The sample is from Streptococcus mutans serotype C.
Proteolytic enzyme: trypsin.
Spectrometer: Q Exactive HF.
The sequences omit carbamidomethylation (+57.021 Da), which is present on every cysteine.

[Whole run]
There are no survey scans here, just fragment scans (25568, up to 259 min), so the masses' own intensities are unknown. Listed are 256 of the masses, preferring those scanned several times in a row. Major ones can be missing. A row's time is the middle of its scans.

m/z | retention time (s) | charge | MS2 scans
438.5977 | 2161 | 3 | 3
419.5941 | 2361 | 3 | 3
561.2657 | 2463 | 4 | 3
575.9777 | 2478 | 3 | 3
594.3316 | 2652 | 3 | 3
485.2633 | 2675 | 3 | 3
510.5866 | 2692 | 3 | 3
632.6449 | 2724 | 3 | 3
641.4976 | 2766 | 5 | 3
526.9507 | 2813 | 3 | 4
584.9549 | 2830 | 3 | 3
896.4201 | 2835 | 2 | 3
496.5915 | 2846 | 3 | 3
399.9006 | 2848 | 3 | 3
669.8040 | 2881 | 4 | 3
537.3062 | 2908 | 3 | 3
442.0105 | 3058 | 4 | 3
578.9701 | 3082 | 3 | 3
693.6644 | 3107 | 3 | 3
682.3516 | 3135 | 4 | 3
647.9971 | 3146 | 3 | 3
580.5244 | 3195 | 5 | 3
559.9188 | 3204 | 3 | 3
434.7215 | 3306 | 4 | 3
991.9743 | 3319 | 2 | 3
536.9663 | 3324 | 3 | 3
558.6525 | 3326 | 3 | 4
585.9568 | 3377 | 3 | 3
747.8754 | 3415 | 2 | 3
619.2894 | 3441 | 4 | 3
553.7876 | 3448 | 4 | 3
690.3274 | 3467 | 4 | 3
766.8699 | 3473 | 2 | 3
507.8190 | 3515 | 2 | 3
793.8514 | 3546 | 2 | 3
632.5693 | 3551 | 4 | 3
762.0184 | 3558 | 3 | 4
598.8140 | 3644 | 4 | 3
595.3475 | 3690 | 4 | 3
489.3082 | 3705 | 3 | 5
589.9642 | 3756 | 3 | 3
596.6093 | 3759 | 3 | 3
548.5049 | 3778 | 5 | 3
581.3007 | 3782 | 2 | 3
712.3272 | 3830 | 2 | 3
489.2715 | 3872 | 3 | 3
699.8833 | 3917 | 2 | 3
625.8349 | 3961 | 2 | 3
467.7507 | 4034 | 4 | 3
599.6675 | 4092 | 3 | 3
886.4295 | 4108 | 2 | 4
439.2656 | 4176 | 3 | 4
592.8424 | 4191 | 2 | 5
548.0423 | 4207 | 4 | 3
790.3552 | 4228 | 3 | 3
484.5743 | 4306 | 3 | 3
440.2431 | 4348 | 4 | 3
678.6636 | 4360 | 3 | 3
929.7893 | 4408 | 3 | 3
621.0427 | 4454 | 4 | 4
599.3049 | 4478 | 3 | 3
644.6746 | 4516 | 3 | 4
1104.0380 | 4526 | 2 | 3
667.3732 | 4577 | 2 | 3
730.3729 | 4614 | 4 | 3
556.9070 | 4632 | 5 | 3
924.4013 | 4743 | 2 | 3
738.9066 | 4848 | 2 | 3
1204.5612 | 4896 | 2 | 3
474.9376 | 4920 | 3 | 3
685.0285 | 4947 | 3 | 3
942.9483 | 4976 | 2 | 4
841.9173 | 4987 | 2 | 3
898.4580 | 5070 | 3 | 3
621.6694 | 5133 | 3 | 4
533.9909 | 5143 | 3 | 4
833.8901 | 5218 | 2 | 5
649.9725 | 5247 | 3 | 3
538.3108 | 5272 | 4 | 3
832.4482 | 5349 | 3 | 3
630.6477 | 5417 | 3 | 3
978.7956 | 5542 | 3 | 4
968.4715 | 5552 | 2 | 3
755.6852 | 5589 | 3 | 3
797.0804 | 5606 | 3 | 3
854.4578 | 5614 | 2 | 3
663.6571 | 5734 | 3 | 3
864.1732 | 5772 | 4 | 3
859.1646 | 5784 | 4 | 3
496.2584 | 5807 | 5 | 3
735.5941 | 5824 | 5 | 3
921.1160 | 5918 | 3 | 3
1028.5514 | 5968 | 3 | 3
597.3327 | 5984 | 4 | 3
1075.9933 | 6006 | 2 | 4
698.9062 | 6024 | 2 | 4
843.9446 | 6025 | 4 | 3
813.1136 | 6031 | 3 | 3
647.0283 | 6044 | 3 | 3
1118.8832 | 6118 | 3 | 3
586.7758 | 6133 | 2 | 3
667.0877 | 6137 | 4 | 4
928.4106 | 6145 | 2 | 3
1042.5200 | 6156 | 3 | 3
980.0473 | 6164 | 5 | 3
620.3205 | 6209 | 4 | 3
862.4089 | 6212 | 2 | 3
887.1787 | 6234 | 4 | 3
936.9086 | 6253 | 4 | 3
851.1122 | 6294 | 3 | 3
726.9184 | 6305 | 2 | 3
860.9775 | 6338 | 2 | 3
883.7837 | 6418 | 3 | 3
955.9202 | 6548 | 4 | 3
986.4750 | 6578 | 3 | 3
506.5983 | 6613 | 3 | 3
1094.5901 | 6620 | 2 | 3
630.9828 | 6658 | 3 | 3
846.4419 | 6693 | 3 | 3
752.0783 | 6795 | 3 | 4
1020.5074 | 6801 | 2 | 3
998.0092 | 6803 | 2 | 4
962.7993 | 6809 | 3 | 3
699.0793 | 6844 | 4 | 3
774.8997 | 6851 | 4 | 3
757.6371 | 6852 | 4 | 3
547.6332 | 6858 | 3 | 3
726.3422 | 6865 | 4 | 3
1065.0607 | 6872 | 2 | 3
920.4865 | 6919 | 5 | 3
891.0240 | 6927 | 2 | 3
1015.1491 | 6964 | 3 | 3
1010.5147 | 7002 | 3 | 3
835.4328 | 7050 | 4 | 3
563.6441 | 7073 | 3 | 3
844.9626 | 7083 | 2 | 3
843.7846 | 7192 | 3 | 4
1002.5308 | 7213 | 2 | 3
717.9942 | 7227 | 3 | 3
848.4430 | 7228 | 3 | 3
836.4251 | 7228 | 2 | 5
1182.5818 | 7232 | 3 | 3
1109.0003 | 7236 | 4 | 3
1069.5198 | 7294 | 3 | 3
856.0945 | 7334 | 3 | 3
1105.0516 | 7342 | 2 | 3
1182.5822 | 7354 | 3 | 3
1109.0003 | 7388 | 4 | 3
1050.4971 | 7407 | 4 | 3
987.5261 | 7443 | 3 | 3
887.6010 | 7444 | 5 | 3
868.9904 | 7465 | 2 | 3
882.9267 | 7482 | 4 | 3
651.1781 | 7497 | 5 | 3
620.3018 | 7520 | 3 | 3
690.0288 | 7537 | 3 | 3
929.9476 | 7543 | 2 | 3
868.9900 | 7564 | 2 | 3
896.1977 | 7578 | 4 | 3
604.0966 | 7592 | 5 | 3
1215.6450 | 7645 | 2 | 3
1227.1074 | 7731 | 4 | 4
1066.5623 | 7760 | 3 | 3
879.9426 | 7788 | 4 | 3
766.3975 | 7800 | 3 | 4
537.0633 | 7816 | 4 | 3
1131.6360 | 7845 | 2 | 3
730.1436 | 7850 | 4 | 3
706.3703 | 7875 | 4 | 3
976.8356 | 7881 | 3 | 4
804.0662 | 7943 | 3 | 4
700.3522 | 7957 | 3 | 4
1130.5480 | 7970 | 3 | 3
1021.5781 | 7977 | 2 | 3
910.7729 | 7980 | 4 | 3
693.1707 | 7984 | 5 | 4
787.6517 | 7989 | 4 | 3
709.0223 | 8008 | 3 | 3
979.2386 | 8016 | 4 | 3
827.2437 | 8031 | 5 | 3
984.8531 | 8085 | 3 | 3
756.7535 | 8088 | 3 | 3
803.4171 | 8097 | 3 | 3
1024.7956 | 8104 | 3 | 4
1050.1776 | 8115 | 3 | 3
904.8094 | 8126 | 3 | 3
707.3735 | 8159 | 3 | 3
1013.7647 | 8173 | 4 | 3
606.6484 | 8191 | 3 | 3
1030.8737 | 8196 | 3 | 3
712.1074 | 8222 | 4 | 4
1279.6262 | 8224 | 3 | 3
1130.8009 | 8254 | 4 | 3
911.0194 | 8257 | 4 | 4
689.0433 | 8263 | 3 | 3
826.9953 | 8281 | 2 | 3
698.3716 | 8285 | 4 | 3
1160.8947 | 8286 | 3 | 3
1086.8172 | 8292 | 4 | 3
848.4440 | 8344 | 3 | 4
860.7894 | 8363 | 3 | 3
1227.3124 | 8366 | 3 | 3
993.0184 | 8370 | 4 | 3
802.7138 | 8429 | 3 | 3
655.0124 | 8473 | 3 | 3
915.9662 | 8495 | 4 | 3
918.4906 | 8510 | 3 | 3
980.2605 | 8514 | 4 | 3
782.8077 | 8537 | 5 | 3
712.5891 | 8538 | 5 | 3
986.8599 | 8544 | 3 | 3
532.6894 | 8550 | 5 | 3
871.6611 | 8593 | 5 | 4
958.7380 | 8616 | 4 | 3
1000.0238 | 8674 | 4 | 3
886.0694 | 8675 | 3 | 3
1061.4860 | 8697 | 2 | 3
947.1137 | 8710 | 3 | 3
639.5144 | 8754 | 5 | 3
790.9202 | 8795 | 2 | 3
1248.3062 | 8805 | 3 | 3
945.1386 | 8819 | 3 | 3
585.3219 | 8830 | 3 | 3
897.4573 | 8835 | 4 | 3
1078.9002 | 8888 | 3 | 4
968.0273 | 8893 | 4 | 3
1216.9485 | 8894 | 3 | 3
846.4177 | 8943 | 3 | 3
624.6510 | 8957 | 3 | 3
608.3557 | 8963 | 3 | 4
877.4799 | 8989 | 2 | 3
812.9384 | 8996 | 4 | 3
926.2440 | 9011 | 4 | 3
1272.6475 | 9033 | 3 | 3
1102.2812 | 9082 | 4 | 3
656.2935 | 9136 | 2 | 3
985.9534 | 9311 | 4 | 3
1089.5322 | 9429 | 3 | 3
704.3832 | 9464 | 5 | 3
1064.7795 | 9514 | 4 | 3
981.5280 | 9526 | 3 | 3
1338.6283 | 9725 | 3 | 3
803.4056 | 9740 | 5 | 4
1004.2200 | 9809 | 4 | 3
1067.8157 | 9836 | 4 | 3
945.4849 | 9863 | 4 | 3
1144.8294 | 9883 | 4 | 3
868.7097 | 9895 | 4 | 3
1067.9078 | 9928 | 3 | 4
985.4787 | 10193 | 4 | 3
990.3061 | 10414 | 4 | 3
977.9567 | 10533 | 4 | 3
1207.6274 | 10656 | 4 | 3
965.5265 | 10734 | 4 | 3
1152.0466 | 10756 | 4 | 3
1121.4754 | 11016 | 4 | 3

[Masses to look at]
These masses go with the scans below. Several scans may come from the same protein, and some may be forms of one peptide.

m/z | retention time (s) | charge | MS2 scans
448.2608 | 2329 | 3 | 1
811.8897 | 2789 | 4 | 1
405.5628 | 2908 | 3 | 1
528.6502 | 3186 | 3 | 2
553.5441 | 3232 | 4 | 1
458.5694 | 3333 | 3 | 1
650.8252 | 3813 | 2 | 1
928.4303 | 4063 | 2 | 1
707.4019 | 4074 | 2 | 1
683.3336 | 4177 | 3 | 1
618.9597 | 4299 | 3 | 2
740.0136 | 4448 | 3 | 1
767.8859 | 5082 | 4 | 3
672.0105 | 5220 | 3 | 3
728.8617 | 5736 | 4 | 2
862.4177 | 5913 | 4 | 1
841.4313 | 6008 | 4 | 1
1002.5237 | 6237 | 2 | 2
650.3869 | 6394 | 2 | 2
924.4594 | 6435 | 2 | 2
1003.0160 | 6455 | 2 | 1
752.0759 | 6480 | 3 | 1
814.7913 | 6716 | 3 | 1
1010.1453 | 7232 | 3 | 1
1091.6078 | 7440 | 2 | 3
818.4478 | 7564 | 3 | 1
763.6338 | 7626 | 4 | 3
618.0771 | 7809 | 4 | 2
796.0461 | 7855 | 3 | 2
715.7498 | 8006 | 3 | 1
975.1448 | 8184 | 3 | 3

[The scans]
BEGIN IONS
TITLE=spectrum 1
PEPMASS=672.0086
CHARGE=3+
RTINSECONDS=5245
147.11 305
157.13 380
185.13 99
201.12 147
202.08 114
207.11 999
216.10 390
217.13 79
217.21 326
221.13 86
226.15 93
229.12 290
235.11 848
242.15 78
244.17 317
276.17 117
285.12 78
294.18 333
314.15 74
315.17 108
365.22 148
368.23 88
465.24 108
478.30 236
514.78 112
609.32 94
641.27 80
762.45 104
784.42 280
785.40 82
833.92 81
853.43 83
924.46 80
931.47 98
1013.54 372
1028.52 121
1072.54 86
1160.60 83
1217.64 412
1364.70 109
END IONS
Possible sequences:
* YAISNTFGFGGHNAVLAFK: 99%
Source protein: 3-oxoacyl-[acyl-carrier-protein] synthase 2 (fabF, A0AAX1K2D4)
Identified fragments: 147.11 = y1, 157.13 = internal AI-CO, 185.13 = internal AI, 201.12 = internal IS, 202.08 = internal SN, 207.11 = a2, 216.10 = internal NT, 235.11 = b2, 294.18 = y2, 315.17 = internal ISN, 365.22 = y3, 478.30 = y4, 609.32 = y12++, 762.45 = y7, 833.92 = y16++, 1013.54 = y10, 1160.60 = y11, 1217.64 = y12, 1364.70 = y13

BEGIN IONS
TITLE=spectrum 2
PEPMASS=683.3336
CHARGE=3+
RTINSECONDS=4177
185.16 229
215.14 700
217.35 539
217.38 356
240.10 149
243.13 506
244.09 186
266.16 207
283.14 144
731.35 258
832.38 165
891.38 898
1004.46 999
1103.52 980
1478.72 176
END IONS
Possible sequences:
* LEQAGADFIVICTNTMHK: 90%
Source protein: Amino acid recemase (SMU_54, Q8DWJ1)
Identified fragments: 215.14 = a2, 243.13 = b2, 244.09 = internal GAD, 266.16 = y2-H2O, 731.35 = y6, 832.38 = b8, 891.38 = y7, 1004.46 = y8, 1103.52 = y9, 1478.72 = y12

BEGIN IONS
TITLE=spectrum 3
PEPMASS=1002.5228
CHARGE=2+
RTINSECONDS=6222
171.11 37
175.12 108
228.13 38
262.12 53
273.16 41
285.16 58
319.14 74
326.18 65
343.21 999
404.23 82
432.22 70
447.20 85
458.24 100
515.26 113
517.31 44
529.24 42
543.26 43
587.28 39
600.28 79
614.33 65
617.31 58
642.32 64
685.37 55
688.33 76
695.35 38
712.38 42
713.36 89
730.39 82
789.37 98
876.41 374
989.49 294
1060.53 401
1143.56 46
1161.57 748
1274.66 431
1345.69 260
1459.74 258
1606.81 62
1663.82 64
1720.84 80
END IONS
Possible sequences:
* IGIGGFNALTALSTTEDPAR: 99%
Source protein: 3-oxoacyl-[acyl-carrier-protein] synthase 2 (fabF, A0AAX1K2D4)
Identified fragments: 171.11 = b2, 175.12 = y1, 228.13 = internal GIG, 262.12 = internal FN, 285.16 = internal GIGG, 319.14 = internal GFN, 326.18 = y3-NH3, 343.21 = y3, 458.24 = y4, 587.28 = y5, 642.32 = b7-NH3, 688.33 = y6, 712.38 = b8-H2O, 713.36 = b8-NH3, 730.39 = b8, 789.37 = y7, 876.41 = y8, 989.49 = y9, 1060.53 = y10, 1143.56 = y11-H2O, 1161.57 = y11, 1274.66 = y12, 1345.69 = y13, 1459.74 = y14, 1606.81 = y15, 1663.82 = y16, 1720.84 = y17

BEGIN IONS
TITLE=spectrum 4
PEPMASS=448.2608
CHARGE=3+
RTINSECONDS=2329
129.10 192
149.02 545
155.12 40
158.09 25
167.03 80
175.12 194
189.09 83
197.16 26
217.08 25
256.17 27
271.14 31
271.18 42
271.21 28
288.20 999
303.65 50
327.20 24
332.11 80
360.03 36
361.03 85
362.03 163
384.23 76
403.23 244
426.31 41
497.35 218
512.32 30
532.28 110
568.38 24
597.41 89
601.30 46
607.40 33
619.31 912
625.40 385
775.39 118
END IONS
Possible sequences:
* KILAAAGVSEDIR: 99%
Source protein: Small ribosomal subunit protein uS13 (rpsM, Q8DS35)
Identified fragments: 158.09 = y1-NH3, 175.12 = y1, 189.09 = internal SE-CO, 217.08 = internal SE, 256.17 = internal LAA, 271.14 = internal AAAG, 271.18 = y2-NH3, 288.20 = y2, 327.20 = internal LAAA, 332.11 = internal SED, 403.23 = y3, 426.31 = b4, 497.35 = b5, 532.28 = y4, 568.38 = b6, 597.41 = a7, 601.30 = y5-H2O, 607.40 = b7-H2O, 619.31 = y5, 625.40 = b7, 775.39 = y7

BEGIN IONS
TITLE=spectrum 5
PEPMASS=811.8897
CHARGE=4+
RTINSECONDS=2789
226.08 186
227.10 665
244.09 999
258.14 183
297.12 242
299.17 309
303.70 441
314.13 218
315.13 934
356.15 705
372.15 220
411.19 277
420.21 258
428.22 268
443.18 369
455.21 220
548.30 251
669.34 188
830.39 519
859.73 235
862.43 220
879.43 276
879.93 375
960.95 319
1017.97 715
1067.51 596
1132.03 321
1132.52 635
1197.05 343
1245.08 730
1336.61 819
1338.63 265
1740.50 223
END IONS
Possible sequences:
* AINEAGISPEEVNYVNAHGTSTQANEKGESK: 90%
Source protein: 3-oxoacyl-[acyl-carrier-protein] synthase 2 (fabF, A0AAX1K2D4)
Identified fragments: 226.08 = internal NE-H2O, 227.10 = internal PE, 244.09 = internal NE, 258.14 = internal EK, 297.12 = internal NEA-H2O, 299.17 = b3, 314.13 = internal SPE, 315.13 = internal NEA, 356.15 = internal PEE, 372.15 = internal NEAG, 411.19 = b4-NH3, 420.21 = y4, 428.22 = b4, 443.18 = internal SPEE, 455.21 = internal PEEV, 548.30 = y5, 830.39 = y23+++, 862.43 = y8, 879.43 = y17++, 879.93 = y17++ isotope, 960.95 = y18++, 1017.97 = y19++, 1067.51 = y20++, 1132.03 = y21++, 1245.08 = y23++, 1336.61 = y13

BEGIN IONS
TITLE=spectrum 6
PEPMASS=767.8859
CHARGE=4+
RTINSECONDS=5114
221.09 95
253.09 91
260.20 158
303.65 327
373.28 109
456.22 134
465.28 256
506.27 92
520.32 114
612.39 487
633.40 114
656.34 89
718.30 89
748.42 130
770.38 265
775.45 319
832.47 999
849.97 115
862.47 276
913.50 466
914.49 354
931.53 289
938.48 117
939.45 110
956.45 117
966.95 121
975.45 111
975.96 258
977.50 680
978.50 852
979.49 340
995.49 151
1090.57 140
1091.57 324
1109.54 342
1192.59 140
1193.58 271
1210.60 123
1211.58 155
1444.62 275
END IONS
Possible sequences:
* RVVVTGYGVTSPIGHTPEDFWNSLHDGK: 90%
Source protein: 3-oxoacyl-[acyl-carrier-protein] synthase 2 (fabF, A0AAX1K2D4)
Identified fragments: 456.22 = y4, 506.27 = internal PIGHT, 612.39 = b6, 656.34 = y6, 770.38 = y7, 775.45 = b7, 832.47 = b8, 914.49 = b9-NH3, 931.53 = b9, 956.45 = y8, 966.95 = y17-NH3++, 975.45 = y17++, 1444.62 = y12

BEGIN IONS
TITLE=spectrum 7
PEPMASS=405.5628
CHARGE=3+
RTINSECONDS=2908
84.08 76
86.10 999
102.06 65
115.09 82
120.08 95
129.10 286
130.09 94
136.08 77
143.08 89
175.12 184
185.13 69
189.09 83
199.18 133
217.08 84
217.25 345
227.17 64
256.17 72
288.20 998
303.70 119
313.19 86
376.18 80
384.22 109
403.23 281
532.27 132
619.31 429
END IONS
Compared with scan 4, the neutral mass is about 128.09 Da lighter. The peaks in common include that scan's y1, y2, y3, y4 and y5.
Possible sequences:
* ILAAAGVSEDIR: 99%
Source protein: Small ribosomal subunit protein uS13 (rpsM, Q8DS35)
Identified fragments: 86.10 = Imm-L/I, 102.06 = Imm-E, 115.09 = internal AA-CO, 143.08 = internal AA, 175.12 = y1, 185.13 = internal LA, 189.09 = internal SE-CO, 199.18 = a2, 217.08 = internal SE, 227.17 = b2, 256.17 = internal LAA, 288.20 = y2, 403.23 = y3, 532.27 = y4, 619.31 = y5

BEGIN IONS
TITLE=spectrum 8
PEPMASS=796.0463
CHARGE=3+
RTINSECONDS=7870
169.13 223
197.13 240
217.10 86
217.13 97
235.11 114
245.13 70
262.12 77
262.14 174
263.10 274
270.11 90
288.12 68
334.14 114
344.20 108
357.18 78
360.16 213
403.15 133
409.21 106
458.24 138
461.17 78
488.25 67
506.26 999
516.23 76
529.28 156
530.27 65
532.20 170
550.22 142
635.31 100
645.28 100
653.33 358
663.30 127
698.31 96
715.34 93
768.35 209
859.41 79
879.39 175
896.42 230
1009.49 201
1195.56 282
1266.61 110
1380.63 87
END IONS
Possible sequences:
* FDASEIPVFNAGEIQDFPFDK: 99%
Source protein: 3-oxoacyl-[acyl-carrier-protein] synthase 2 (fabF, A0AAX1K2D4)
Identified fragments: 169.13 = internal PV-CO, 197.13 = internal PV, 217.13 = internal FP-CO, 235.11 = a2, 245.13 = internal FP, 262.12 = internal FN, 262.14 = y2, 263.10 = b2, 270.11 = internal ASE-H2O, 288.12 = internal ASE, 334.14 = b3, 344.20 = internal PVF, 357.18 = internal IQD, 360.16 = internal DFP, 409.21 = y3, 458.24 = internal PVFN, 488.25 = y4-H2O, 506.26 = y4, 529.28 = internal PVFNA, 532.20 = b5-H2O, 550.22 = b5, 635.31 = y5-H2O, 645.28 = b6-H2O, 653.33 = y5, 663.30 = b6, 768.35 = y6, 859.41 = b8, 879.39 = y7-NH3, 896.42 = y7, 1009.49 = y8, 1195.56 = y10, 1266.61 = y11, 1380.63 = y12

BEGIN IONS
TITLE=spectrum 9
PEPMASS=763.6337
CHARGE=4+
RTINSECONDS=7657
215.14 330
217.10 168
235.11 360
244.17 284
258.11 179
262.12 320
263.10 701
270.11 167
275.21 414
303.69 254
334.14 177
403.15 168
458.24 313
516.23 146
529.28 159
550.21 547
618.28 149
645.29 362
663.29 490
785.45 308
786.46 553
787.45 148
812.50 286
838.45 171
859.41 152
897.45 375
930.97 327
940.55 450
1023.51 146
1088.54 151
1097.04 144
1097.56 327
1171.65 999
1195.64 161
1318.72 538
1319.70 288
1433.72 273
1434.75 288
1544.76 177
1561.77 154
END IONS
Compared with scan 8, the neutral mass is about 665.39 Da heavier. Shared peaks include scan 8's b2, b3, b5, b6 and b8. Moved by the same mass: scan 8's y4 to 1171.65 (y9 here), y5 to 1318.72 (y10 here), y6 to 1433.72 (y11 here).
Possible sequences:
* FDASEIPVFNAGEIQDFPFDKYFVKK: 90%
Source protein: 3-oxoacyl-[acyl-carrier-protein] synthase 2 (fabF, A0AAX1K2D4)
Identified fragments: 235.11 = a2, 258.11 = internal AGE, 262.12 = internal FN, 263.10 = b2, 275.21 = y2, 334.14 = b3, 458.24 = internal PVFN, 529.28 = internal PVFNA, 550.21 = b5, 645.29 = b6-H2O, 663.29 = b6, 812.50 = y6, 859.41 = b8, 930.97 = y15++, 1023.51 = y17++, 1088.54 = y18-NH3++, 1097.04 = y18++, 1171.65 = y9, 1318.72 = y10, 1433.72 = y11, 1544.76 = y12-NH3

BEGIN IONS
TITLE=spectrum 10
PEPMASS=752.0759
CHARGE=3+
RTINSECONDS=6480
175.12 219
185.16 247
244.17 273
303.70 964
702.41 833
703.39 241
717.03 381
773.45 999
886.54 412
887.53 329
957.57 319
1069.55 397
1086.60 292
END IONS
Possible sequences:
* SFTGHLLGAAGGVEAIATIEAIR: 90%
Source protein: 3-oxoacyl-[acyl-carrier-protein] synthase 2 (fabF, A0AAX1K2D4)
Identified fragments: 175.12 = y1, 702.41 = y6, 773.45 = y7, 886.54 = y8, 957.57 = y9, 1069.55 = b12, 1086.60 = y10

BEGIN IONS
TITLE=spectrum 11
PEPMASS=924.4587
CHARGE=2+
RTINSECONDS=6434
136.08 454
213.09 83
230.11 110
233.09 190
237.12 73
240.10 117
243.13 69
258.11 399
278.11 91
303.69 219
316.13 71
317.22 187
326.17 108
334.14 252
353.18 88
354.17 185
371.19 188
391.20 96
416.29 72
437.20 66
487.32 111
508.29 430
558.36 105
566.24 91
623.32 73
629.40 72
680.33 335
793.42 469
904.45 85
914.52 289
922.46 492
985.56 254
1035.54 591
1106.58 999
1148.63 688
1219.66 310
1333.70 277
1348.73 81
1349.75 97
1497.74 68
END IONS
Possible sequences:
* YSTYNLALEIGDIYGR: 99%
Source protein: acylphosphatase (SMU_1725, Q8DSP9)
Identified fragments: 136.08 = Imm-Y, 233.09 = b2-H2O, 243.13 = internal LE, 278.11 = internal YN, 334.14 = b3-H2O, 391.20 = internal YNL, 508.29 = y4, 623.32 = y5, 680.33 = y6, 793.42 = y7, 904.45 = y8-H2O, 922.46 = y8, 1035.54 = y9, 1106.58 = y10, 1219.66 = y11, 1333.70 = y12
Likely also present: QEIETVYAGDIAAAVGLK [z=2] - 258.11 = b2, 317.22 = y3, 371.19 = b3, 416.29 = y4, 487.32 = y5, 558.36 = y6, 629.40 = y7, 914.52 = y10, 985.56 = y11, 1148.63 = y12

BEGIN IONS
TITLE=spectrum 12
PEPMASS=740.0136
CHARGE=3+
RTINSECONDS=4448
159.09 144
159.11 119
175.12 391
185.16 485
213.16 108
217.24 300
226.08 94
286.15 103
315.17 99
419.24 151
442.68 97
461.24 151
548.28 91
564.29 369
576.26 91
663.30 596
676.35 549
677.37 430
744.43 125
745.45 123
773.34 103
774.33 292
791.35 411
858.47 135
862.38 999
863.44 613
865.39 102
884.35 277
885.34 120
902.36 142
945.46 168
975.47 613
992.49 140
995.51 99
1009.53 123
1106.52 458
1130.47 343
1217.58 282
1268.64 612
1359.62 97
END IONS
Possible sequences:
* VWNNDDGTVEILAQSDNAEK: 99%
Source protein: acylphosphatase (SMU_1725, Q8DSP9)
Identified fragments: 159.09 = Imm-W, 286.15 = b2, 461.24 = y4, 576.26 = y5, 663.30 = y6, 773.34 = y7-H2O, 774.33 = y7-NH3, 791.35 = y7, 862.38 = y8, 884.35 = b8-H2O, 885.34 = b8-NH3, 902.36 = b8, 975.47 = y9, 1130.47 = b10

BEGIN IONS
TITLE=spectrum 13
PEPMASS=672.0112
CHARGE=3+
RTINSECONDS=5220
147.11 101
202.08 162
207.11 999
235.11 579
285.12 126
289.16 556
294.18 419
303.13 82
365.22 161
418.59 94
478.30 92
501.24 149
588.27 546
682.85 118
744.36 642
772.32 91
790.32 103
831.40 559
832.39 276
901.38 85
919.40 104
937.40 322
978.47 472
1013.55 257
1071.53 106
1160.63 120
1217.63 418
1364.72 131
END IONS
Same precursor as scan 1 and at about the same time. The peaks in common include that scan's b2, y1, y2, y3, y4, y10, y12 and y13.
Possible sequences:
* YAISNTFGFGGHNAVLAFK: 99%
Source protein: 3-oxoacyl-[acyl-carrier-protein] synthase 2 (fabF, A0AAX1K2D4)
Identified fragments: 147.11 = y1, 202.08 = internal SN, 207.11 = a2, 235.11 = b2, 285.12 = internal SNT-H2O, 294.18 = y2, 303.13 = internal SNT, 365.22 = y3, 478.30 = y4, 682.85 = y13++, 1013.55 = y10, 1160.63 = y11, 1217.63 = y12, 1364.72 = y13

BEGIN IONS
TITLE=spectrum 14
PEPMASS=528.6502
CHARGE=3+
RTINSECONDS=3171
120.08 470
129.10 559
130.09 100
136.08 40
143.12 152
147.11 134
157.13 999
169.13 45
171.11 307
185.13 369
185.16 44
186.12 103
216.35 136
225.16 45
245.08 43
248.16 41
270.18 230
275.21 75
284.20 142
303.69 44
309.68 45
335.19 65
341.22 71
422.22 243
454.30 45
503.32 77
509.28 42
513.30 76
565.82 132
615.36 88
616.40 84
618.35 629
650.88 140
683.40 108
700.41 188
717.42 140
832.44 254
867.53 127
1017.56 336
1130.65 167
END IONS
Possible sequences:
* AIVAVLGKDVPVSSTK: 99%
Source protein: 3-oxoacyl-[acyl-carrier-protein] synthase 2 (fabF, A0AAX1K2D4)
Identified fragments: 129.10 = y1-H2O, 130.09 = y1-NH3, 143.12 = internal VA-CO, 147.11 = y1, 157.13 = a2, 171.11 = internal VA, 185.13 = b2, 186.12 = internal GK, 248.16 = y2, 270.18 = internal VAV, 284.20 = b3, 309.68 = y6++, 335.19 = y3, 341.22 = internal AVLG, 422.22 = y4, 454.30 = b5, 509.28 = y10++, 565.82 = y11++, 615.36 = y12++, 618.35 = y6, 650.88 = y13++, 700.41 = y14++, 717.42 = y7, 832.44 = y8, 867.53 = b9, 1017.56 = y10, 1130.65 = y11

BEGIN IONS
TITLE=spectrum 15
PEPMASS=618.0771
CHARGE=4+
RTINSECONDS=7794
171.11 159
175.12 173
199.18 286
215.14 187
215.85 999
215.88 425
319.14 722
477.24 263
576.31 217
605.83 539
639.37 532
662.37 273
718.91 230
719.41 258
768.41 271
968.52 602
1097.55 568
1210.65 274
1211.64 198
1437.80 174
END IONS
Possible sequences:
* NGFVMGEGAAVLILESLEHAQKR: 90%
Source protein: 3-oxoacyl-[acyl-carrier-protein] synthase 2 (fabF, A0AAX1K2D4)
Identified fragments: 171.11 = internal AV, 175.12 = y1, 319.14 = b3, 605.83 = y10++, 639.37 = y5, 662.37 = y11++, 718.91 = y12++, 719.41 = y12++ isotope, 768.41 = y6, 968.52 = y8, 1210.65 = y10

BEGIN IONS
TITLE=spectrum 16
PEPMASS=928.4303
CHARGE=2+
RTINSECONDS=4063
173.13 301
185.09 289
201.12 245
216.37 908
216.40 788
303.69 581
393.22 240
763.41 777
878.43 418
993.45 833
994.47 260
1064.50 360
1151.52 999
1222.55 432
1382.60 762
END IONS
Possible sequences:
* SITTACASAN(deam)DAIGEAFR: 99%
Source protein: 3-oxoacyl-[acyl-carrier-protein] synthase 2 (fabF, A0AAX1K2D4)
Identified fragments: 173.13 = a2, 201.12 = b2, 393.22 = y3, 763.41 = y7, 878.43 = y8, 993.45 = y9, 1064.50 = y10, 1151.52 = y11, 1222.55 = y12, 1382.60 = y13

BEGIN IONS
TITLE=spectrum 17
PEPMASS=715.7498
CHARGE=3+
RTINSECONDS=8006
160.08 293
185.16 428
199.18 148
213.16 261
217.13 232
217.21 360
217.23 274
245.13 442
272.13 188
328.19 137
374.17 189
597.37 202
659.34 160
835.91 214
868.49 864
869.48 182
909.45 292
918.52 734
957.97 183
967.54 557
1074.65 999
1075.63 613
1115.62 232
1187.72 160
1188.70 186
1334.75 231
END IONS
Possible sequences:
* IVLDVDGVFLPFELTAIKR: 60%
Source protein: Secreted protein (SMU_1787c, Q8DSJ6), if the peptide is right
Identified fragments: 185.16 = a2, 213.16 = b2, 272.13 = internal VDG, 374.17 = internal PFE, 659.34 = internal PFELTA, 1074.65 = y9, 1187.72 = y10

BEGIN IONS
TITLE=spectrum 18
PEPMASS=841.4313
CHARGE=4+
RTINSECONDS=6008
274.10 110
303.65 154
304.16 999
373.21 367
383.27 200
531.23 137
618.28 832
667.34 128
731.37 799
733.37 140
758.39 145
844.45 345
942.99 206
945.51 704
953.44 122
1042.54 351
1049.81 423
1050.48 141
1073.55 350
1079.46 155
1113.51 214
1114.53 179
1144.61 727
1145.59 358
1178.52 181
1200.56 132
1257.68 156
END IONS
Possible sequences: none found

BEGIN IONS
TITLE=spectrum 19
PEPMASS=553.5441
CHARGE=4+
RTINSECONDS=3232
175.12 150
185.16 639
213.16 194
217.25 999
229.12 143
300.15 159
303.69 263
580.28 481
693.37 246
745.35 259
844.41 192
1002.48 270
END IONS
Possible sequences:
* VLLDAIGGKENVSAVTHCATR: 90%
Source protein: PTS system sucrose-specific EIIBCA component (treP, A0AAX1K134)
Identified fragments: 175.12 = y1, 185.16 = a2, 213.16 = b2, 229.12 = internal LD, 300.15 = internal LDA, 745.35 = y6, 844.41 = y7, 1002.48 = y9

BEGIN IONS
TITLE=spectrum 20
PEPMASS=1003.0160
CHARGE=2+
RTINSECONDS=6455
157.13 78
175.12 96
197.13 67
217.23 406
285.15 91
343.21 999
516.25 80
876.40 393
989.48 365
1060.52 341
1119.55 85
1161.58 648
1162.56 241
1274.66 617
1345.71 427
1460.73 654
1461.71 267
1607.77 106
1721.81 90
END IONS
Against scan 3, the neutral mass is about 0.99 Da heavier. Shared peaks include scan 3's y1, y3, y8, y9, y10, y11, y12 and y13. Moved by the same mass: scan 3's y14 to 1460.73, y15 to 1607.77, y17 to 1721.81.
Possible sequences:
* IGIGGFN(deam)ALTALSTTEDPAR: 99%
Source protein: 3-oxoacyl-[acyl-carrier-protein] synthase 2 (fabF, A0AAX1K2D4)
Identified fragments: 175.12 = y1, 285.15 = internal GIGG, 343.21 = y3, 876.40 = y8, 989.48 = y9, 1060.52 = y10, 1161.58 = y11, 1274.66 = y12, 1345.71 = y13, 1460.73 = y14, 1607.77 = y15, 1721.81 = y17

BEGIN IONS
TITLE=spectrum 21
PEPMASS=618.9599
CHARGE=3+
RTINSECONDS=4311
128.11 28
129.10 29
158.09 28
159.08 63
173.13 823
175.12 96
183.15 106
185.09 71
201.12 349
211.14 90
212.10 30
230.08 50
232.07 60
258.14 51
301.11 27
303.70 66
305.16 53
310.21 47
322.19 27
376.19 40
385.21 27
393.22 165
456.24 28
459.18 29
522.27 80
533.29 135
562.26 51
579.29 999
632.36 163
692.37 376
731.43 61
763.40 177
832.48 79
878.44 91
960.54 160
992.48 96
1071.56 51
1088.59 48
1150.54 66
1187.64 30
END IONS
Against scan 16, the neutral mass is about 0.99 Da lighter. Shared peaks include scan 16's b2, y3, y7 and y8. Moved by the same mass: scan 16's y9 to 992.48, y11 to 1150.54.
Possible sequences:
* SITTACASANDAIGEAFR: 99%
Source protein: 3-oxoacyl-[acyl-carrier-protein] synthase 2 (fabF, A0AAX1K2D4)
Identified fragments: 158.09 = y1-NH3, 159.08 = internal AS, 173.13 = a2, 175.12 = y1, 201.12 = b2, 230.08 = internal ND, 232.07 = internal AC, 301.11 = internal AND, 305.16 = y2-NH3, 322.19 = y2, 376.19 = y3-NH3, 385.21 = b4-H2O, 393.22 = y3, 456.24 = b5-H2O, 522.27 = y4, 562.26 = y5-NH3, 579.29 = y5, 692.37 = y6, 763.40 = y7, 878.44 = y8, 992.48 = y9, 1150.54 = y11

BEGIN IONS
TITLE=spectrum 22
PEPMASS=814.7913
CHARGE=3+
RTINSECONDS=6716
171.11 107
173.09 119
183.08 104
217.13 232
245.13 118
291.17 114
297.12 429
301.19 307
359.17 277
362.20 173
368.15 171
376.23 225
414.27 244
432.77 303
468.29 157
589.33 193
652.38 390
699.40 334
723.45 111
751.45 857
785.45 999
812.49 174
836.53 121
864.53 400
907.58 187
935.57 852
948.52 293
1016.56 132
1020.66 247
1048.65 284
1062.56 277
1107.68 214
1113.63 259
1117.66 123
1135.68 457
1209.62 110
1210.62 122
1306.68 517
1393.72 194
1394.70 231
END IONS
Possible sequences: unassigned
Several fragments fit a peptide of similar m/z: REPVGLVLAISPFNYPVNLAGSK [z=3] - 291.17 = y3, 589.33 = y6, 652.38 = b6, 751.45 = b7, 785.45 = y8, 864.53 = b8, 935.57 = b9, 948.52 = y9, 1048.65 = b10, 1062.56 = y10, 1135.68 = b11, 1306.68 = y12, 1393.72 = y13

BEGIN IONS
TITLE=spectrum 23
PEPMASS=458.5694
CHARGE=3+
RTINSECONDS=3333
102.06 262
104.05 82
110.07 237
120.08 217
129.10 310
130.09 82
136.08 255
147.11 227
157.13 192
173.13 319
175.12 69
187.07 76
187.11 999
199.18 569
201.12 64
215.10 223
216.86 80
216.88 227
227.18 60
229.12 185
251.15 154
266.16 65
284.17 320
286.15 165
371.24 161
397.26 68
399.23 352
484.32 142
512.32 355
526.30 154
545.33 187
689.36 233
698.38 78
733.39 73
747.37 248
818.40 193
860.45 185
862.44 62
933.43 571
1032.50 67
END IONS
Possible sequences:
* LLDVDEYELHK: 99%
Source protein: Nucleoside triphosphate/diphosphate phosphatase (SMU_1781, Q8DSK1)
Identified fragments: 102.06 = Imm-E, 110.07 = Imm-H, 129.10 = y1-H2O, 130.09 = y1-NH3, 136.08 = Imm-Y, 147.11 = y1, 199.18 = a2, 227.18 = b2, 266.16 = y2-H2O, 284.17 = y2, 397.26 = y3, 526.30 = y4, 689.36 = y5, 818.40 = y6, 933.43 = y7, 1032.50 = y8

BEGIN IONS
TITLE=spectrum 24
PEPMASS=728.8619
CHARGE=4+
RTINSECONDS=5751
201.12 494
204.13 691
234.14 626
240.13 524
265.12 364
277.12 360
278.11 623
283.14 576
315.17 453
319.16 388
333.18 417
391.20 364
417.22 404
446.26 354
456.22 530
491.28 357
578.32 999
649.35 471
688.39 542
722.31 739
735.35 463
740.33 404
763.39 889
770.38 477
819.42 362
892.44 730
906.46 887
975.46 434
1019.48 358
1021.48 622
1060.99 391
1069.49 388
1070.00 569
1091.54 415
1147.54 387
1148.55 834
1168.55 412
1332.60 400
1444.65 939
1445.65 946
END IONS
Compared with scan 6, this peptide measures about 156.10 Da lighter. Recurring here: scan 6's y4, y7, y12 and y17++.
Possible sequences:
* VVVTGYGVTSPIGHTPEDFWNSLHDGK: 90%
Source protein: 3-oxoacyl-[acyl-carrier-protein] synthase 2 (fabF, A0AAX1K2D4)
Identified fragments: 204.13 = y2, 278.11 = internal GYG, 315.17 = internal NSL, 319.16 = y3, 456.22 = y4, 770.38 = y7, 975.46 = y17++, 1060.99 = y19-NH3++, 1069.49 = y19++, 1070.00 = y19++ isotope, 1147.54 = y21++, 1444.65 = y12, 1445.65 = y12 isotope

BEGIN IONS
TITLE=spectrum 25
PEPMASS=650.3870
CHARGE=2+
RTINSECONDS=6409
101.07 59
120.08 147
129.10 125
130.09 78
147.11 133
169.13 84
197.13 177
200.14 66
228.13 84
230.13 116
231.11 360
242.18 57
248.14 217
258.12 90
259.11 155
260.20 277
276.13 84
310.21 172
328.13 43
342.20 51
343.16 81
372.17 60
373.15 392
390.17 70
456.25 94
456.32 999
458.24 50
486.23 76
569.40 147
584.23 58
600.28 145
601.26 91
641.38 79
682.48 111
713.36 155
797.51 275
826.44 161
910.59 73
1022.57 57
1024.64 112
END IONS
Possible sequences:
* VTNLGQALDKLK: 60%
Source protein: tRNA/rRNA methyltransferase (SMU_164, Q8DWA3), if the peptide is right
Identified fragments: 101.07 = Imm-Q, 129.10 = y1-H2O, 130.09 = y1-NH3, 147.11 = y1, 242.18 = y2-H2O, 260.20 = y2, 641.38 = prec-H2O++, 1022.57 = b10-H2O

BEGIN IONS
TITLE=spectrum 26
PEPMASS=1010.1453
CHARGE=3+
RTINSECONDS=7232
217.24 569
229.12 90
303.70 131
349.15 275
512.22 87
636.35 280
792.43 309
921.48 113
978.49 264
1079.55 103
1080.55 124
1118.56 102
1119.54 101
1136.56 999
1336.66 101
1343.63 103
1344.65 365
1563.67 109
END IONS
Possible sequences: unassigned

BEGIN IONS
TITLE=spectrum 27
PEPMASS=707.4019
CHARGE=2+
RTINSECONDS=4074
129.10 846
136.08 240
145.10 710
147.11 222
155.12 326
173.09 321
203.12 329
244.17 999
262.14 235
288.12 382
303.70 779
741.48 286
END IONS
Possible sequences:
* TADATNVTGIIIPK: 90%
Source protein: a variant or close relative of tRNA/rRNA methyltransferase (SMU_164, Q8DWA3)
Identified fragments: 129.10 = y1-H2O, 145.10 = a2, 147.11 = y1, 173.09 = b2, 244.17 = y2, 288.12 = b3, 741.48 = y7

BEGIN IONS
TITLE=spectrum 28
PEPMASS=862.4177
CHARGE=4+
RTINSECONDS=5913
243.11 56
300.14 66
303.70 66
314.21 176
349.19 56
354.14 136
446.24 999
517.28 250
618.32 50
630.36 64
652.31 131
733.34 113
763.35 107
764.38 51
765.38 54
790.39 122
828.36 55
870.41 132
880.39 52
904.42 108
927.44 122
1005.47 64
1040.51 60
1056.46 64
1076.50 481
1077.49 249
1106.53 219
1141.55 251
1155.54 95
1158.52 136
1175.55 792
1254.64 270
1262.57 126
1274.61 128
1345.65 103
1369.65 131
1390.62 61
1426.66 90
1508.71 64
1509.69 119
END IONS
Possible sequences:
* (pyro)-QNQLNAIAKGDEVVTIGGM(ox)YAVVDEVDNDNKK: 90%
Source protein: Secreted protein (SMU_1787c, Q8DSJ6)
Identified fragments: 314.21 = internal VTI, 354.14 = b3, 618.32 = y5, 652.31 = b6, 733.34 = y6, 765.38 = b7, 1076.50 = y9, 1158.52 = y10-NH3, 1175.55 = y10, 1274.61 = y11, 1345.65 = y12, 1508.71 = y13

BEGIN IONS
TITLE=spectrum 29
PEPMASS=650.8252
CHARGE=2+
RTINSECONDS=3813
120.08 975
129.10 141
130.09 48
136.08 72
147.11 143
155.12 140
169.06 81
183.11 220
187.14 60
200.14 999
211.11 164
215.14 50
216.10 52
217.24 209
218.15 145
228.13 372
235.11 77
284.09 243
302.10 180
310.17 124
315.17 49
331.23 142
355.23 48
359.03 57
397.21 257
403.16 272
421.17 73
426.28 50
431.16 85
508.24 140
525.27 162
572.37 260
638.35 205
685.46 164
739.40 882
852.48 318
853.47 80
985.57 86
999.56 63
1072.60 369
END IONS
Possible sequences:
* EGDFITIQSYK: 99%
Source protein: Nucleoside triphosphate/diphosphate phosphatase (SMU_1781, Q8DSK1)
Identified fragments: 120.08 = Imm-F, 129.10 = y1-H2O, 130.09 = y1-NH3, 136.08 = Imm-Y, 147.11 = y1, 169.06 = b2-H2O, 187.14 = internal IT-CO, 215.14 = internal IT, 216.10 = internal QS, 284.09 = b3-H2O, 302.10 = b3, 310.17 = y2, 397.21 = y3, 431.16 = b4-H2O, 508.24 = y4-NH3, 525.27 = y4, 638.35 = y5, 739.40 = y6, 852.48 = y7, 999.56 = y8

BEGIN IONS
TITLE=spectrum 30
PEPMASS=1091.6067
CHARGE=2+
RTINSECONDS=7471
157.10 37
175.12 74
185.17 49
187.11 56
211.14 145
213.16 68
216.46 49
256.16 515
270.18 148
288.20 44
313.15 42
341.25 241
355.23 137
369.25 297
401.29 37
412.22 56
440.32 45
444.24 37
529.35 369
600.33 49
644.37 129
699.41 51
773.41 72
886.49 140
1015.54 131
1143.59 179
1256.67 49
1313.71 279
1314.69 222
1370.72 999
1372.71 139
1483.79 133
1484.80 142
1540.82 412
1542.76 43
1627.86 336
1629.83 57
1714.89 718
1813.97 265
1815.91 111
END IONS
Possible sequences:
* VGVIVSSGIGGLQELEDQIIR: 99%
Source protein: 3-oxoacyl-[acyl-carrier-protein] synthase 2 (fabF, A0AAX1K2D4)
Identified fragments: 157.10 = b2, 175.12 = y1, 185.17 = internal VI-CO, 187.11 = internal VS, 213.16 = internal VI, 256.16 = b3, 270.18 = internal GVI, 288.20 = y2, 341.25 = a4, 355.23 = internal QII, 369.25 = b4, 401.29 = y3, 529.35 = y4, 644.37 = y5, 699.41 = b8, 773.41 = y6, 886.49 = y7, 1015.54 = y8, 1143.59 = y9, 1256.67 = y10, 1313.71 = y11, 1370.72 = y12, 1483.79 = y13, 1484.80 = y13 isotope, 1540.82 = y14, 1627.86 = y15, 1714.89 = y16, 1813.97 = y17

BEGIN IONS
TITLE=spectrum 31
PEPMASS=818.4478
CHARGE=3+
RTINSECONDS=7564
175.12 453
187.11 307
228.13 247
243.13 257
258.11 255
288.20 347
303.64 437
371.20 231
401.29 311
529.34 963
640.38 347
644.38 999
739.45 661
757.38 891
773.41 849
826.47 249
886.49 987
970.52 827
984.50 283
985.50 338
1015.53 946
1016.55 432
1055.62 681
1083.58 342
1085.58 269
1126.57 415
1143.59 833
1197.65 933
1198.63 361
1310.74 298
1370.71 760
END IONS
Against scan 30, the neutral mass is about 271.12 Da heavier. The peaks in common include scan 30's y3, y4, y5, y6, y7, y8, y9 and y12. Moved by the same mass: scan 30's b4 to 640.38 (b6 here), b8 to 970.52 (b10 here).
Possible sequences:
* DRVGVIVSSGIGGLQELEDQIIR: 99%
Source protein: 3-oxoacyl-[acyl-carrier-protein] synthase 2 (fabF, A0AAX1K2D4)
Identified fragments: 175.12 = y1, 187.11 = internal VS, 228.13 = internal GIG, 243.13 = internal EL, 258.11 = internal QE, 288.20 = y2, 371.20 = b3, 401.29 = y3, 529.34 = y4, 640.38 = b6, 644.38 = y5, 739.45 = b7, 773.41 = y6, 826.47 = b8, 886.49 = y7, 970.52 = b10, 1015.53 = y8, 1083.58 = b21++, 1126.57 = y9-NH3, 1143.59 = y9, 1197.65 = b13, 1310.74 = b14, 1370.71 = y12

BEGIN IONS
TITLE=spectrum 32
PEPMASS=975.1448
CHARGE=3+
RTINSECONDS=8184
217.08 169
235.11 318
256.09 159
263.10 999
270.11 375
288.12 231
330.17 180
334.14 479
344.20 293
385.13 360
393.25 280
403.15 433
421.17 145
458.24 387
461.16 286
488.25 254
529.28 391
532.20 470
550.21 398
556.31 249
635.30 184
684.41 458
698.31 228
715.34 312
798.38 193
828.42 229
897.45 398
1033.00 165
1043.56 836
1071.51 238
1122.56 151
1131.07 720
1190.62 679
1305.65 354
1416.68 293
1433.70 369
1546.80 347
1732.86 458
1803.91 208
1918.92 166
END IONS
Relative to scan 9, the neutral mass is about 128.09 Da lighter. The peaks in common include scan 9's b2, b3 and b5. Moved by the same mass, divided by the ion's charge: scan 9's y6 to 684.41 (y5 here), y9 to 1043.56 (y8 here), y10 to 1190.62 (y9 here), y11 to 1305.65 (y10 here), y18++ to 1033.00 (y17++ here).
Possible sequences:
* FDASEIPVFNAGEIQDFPFDKYFVK: 99%
Source protein: 3-oxoacyl-[acyl-carrier-protein] synthase 2 (fabF, A0AAX1K2D4)
Identified fragments: 235.11 = a2, 263.10 = b2, 270.11 = internal ASE-H2O, 288.12 = internal ASE, 330.17 = internal SEI, 334.14 = b3, 344.20 = internal PVF, 393.25 = y3, 421.17 = b4, 458.24 = internal PVFN, 488.25 = internal PFDK, 529.28 = internal PVFNA, 532.20 = b5-H2O, 550.21 = b5, 556.31 = y4, 684.41 = y5, 798.38 = internal PFDKYF, 1033.00 = y17++, 1043.56 = y8, 1122.56 = y19-NH3++, 1131.07 = y19++, 1190.62 = y9, 1305.65 = y10, 1416.68 = y11-NH3, 1433.70 = y11, 1546.80 = y12, 1732.86 = y14, 1803.91 = y15

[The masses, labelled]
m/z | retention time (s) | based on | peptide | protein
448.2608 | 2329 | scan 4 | KILAAAGVSEDIR | rpsM
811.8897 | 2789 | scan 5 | AINEAGISPEEVNYVNAHGTSTQANEKGESK | fabF
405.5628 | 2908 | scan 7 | ILAAAGVSEDIR | rpsM
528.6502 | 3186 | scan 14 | AIVAVLGKDVPVSSTK | fabF
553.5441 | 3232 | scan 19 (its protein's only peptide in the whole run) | VLLDAIGGKENVSAVTHCATR | treP (rests on one peptide)
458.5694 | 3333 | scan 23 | LLDVDEYELHK | SMU_1781
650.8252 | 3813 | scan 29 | EGDFITIQSYK | SMU_1781
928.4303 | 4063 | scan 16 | SITTACASAN(deam)DAIGEAFR | fabF
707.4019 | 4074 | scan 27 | TADATNVTGIIIPK | a variant or close relative of tRNA/rRNA methyltransferase (Q8DWA3)
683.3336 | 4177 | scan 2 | LEQAGADFIVICTNTMHK | Amino acid recemase (Q8DWJ1)
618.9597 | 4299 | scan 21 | SITTACASANDAIGEAFR | fabF
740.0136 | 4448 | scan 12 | VWNNDDGTVEILAQSDNAEK | acylphosphatase (Q8DSP9)
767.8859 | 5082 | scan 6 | RVVVTGYGVTSPIGHTPEDFWNSLHDGK | fabF
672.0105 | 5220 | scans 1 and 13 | YAISNTFGFGGHNAVLAFK | fabF
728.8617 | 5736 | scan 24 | VVVTGYGVTSPIGHTPEDFWNSLHDGK | fabF
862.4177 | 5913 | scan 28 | (pyro)-QNQLNAIAKGDEVVTIGGM(ox)YAVVDEVDNDNKK | Secreted protein (Q8DSJ6)
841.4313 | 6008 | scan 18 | unassigned | -
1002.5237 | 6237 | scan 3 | IGIGGFNALTALSTTEDPAR | fabF
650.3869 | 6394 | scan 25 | VTNLGQALDKLK (uncertain) | tRNA/rRNA methyltransferase (Q8DWA3), if the peptide is right
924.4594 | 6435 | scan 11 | YSTYNLALEIGDIYGR | acylphosphatase (Q8DSP9)
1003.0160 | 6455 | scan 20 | IGIGGFN(deam)ALTALSTTEDPAR | fabF
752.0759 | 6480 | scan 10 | SFTGHLLGAAGGVEAIATIEAIR | fabF
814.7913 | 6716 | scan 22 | unassigned | -
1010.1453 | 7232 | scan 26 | unassigned | -
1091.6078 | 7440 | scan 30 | VGVIVSSGIGGLQELEDQIIR | fabF
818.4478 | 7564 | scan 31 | DRVGVIVSSGIGGLQELEDQIIR | fabF
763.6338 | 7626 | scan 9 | FDASEIPVFNAGEIQDFPFDKYFVKK | fabF
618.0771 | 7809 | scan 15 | NGFVMGEGAAVLILESLEHAQKR | fabF
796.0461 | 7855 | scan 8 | FDASEIPVFNAGEIQDFPFDK | fabF
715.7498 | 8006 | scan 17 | IVLDVDGVFLPFELTAIKR (uncertain) | Secreted protein (Q8DSJ6), if the peptide is right
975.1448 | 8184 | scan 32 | FDASEIPVFNAGEIQDFPFDKYFVK | fabF

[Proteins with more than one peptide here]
- Scans 1, 3, 5, 6, 8, 9, 10, 13, 14, 15, 16, 20, 21, 24, 30, 31 and 32: 14 peptides of 3-oxoacyl-[acyl-carrier-protein] synthase 2 (fabF, A0AAX1K2D4). These scans cover residues 5-32, 41-66, 99-121, 159-176, 198-217, 227-249, 286-355 and 388-406 of its 410 residues.
- Scans 4 and 7: 2 peptides of Small ribosomal subunit protein uS13 (rpsM, Q8DS35). These scans cover residues 32-44 of its 121 residues.
- Scans 11 and 12: 2 peptides of acylphosphatase (SMU_1725, Q8DSP9). These scans cover residues 19-54 of its 92 residues.
- Scans 23 and 29: 2 peptides of Nucleoside triphosphate/diphosphate phosphatase (SMU_1781, Q8DSK1). These scans cover residues 6-16 and 118-128 of its 177 residues.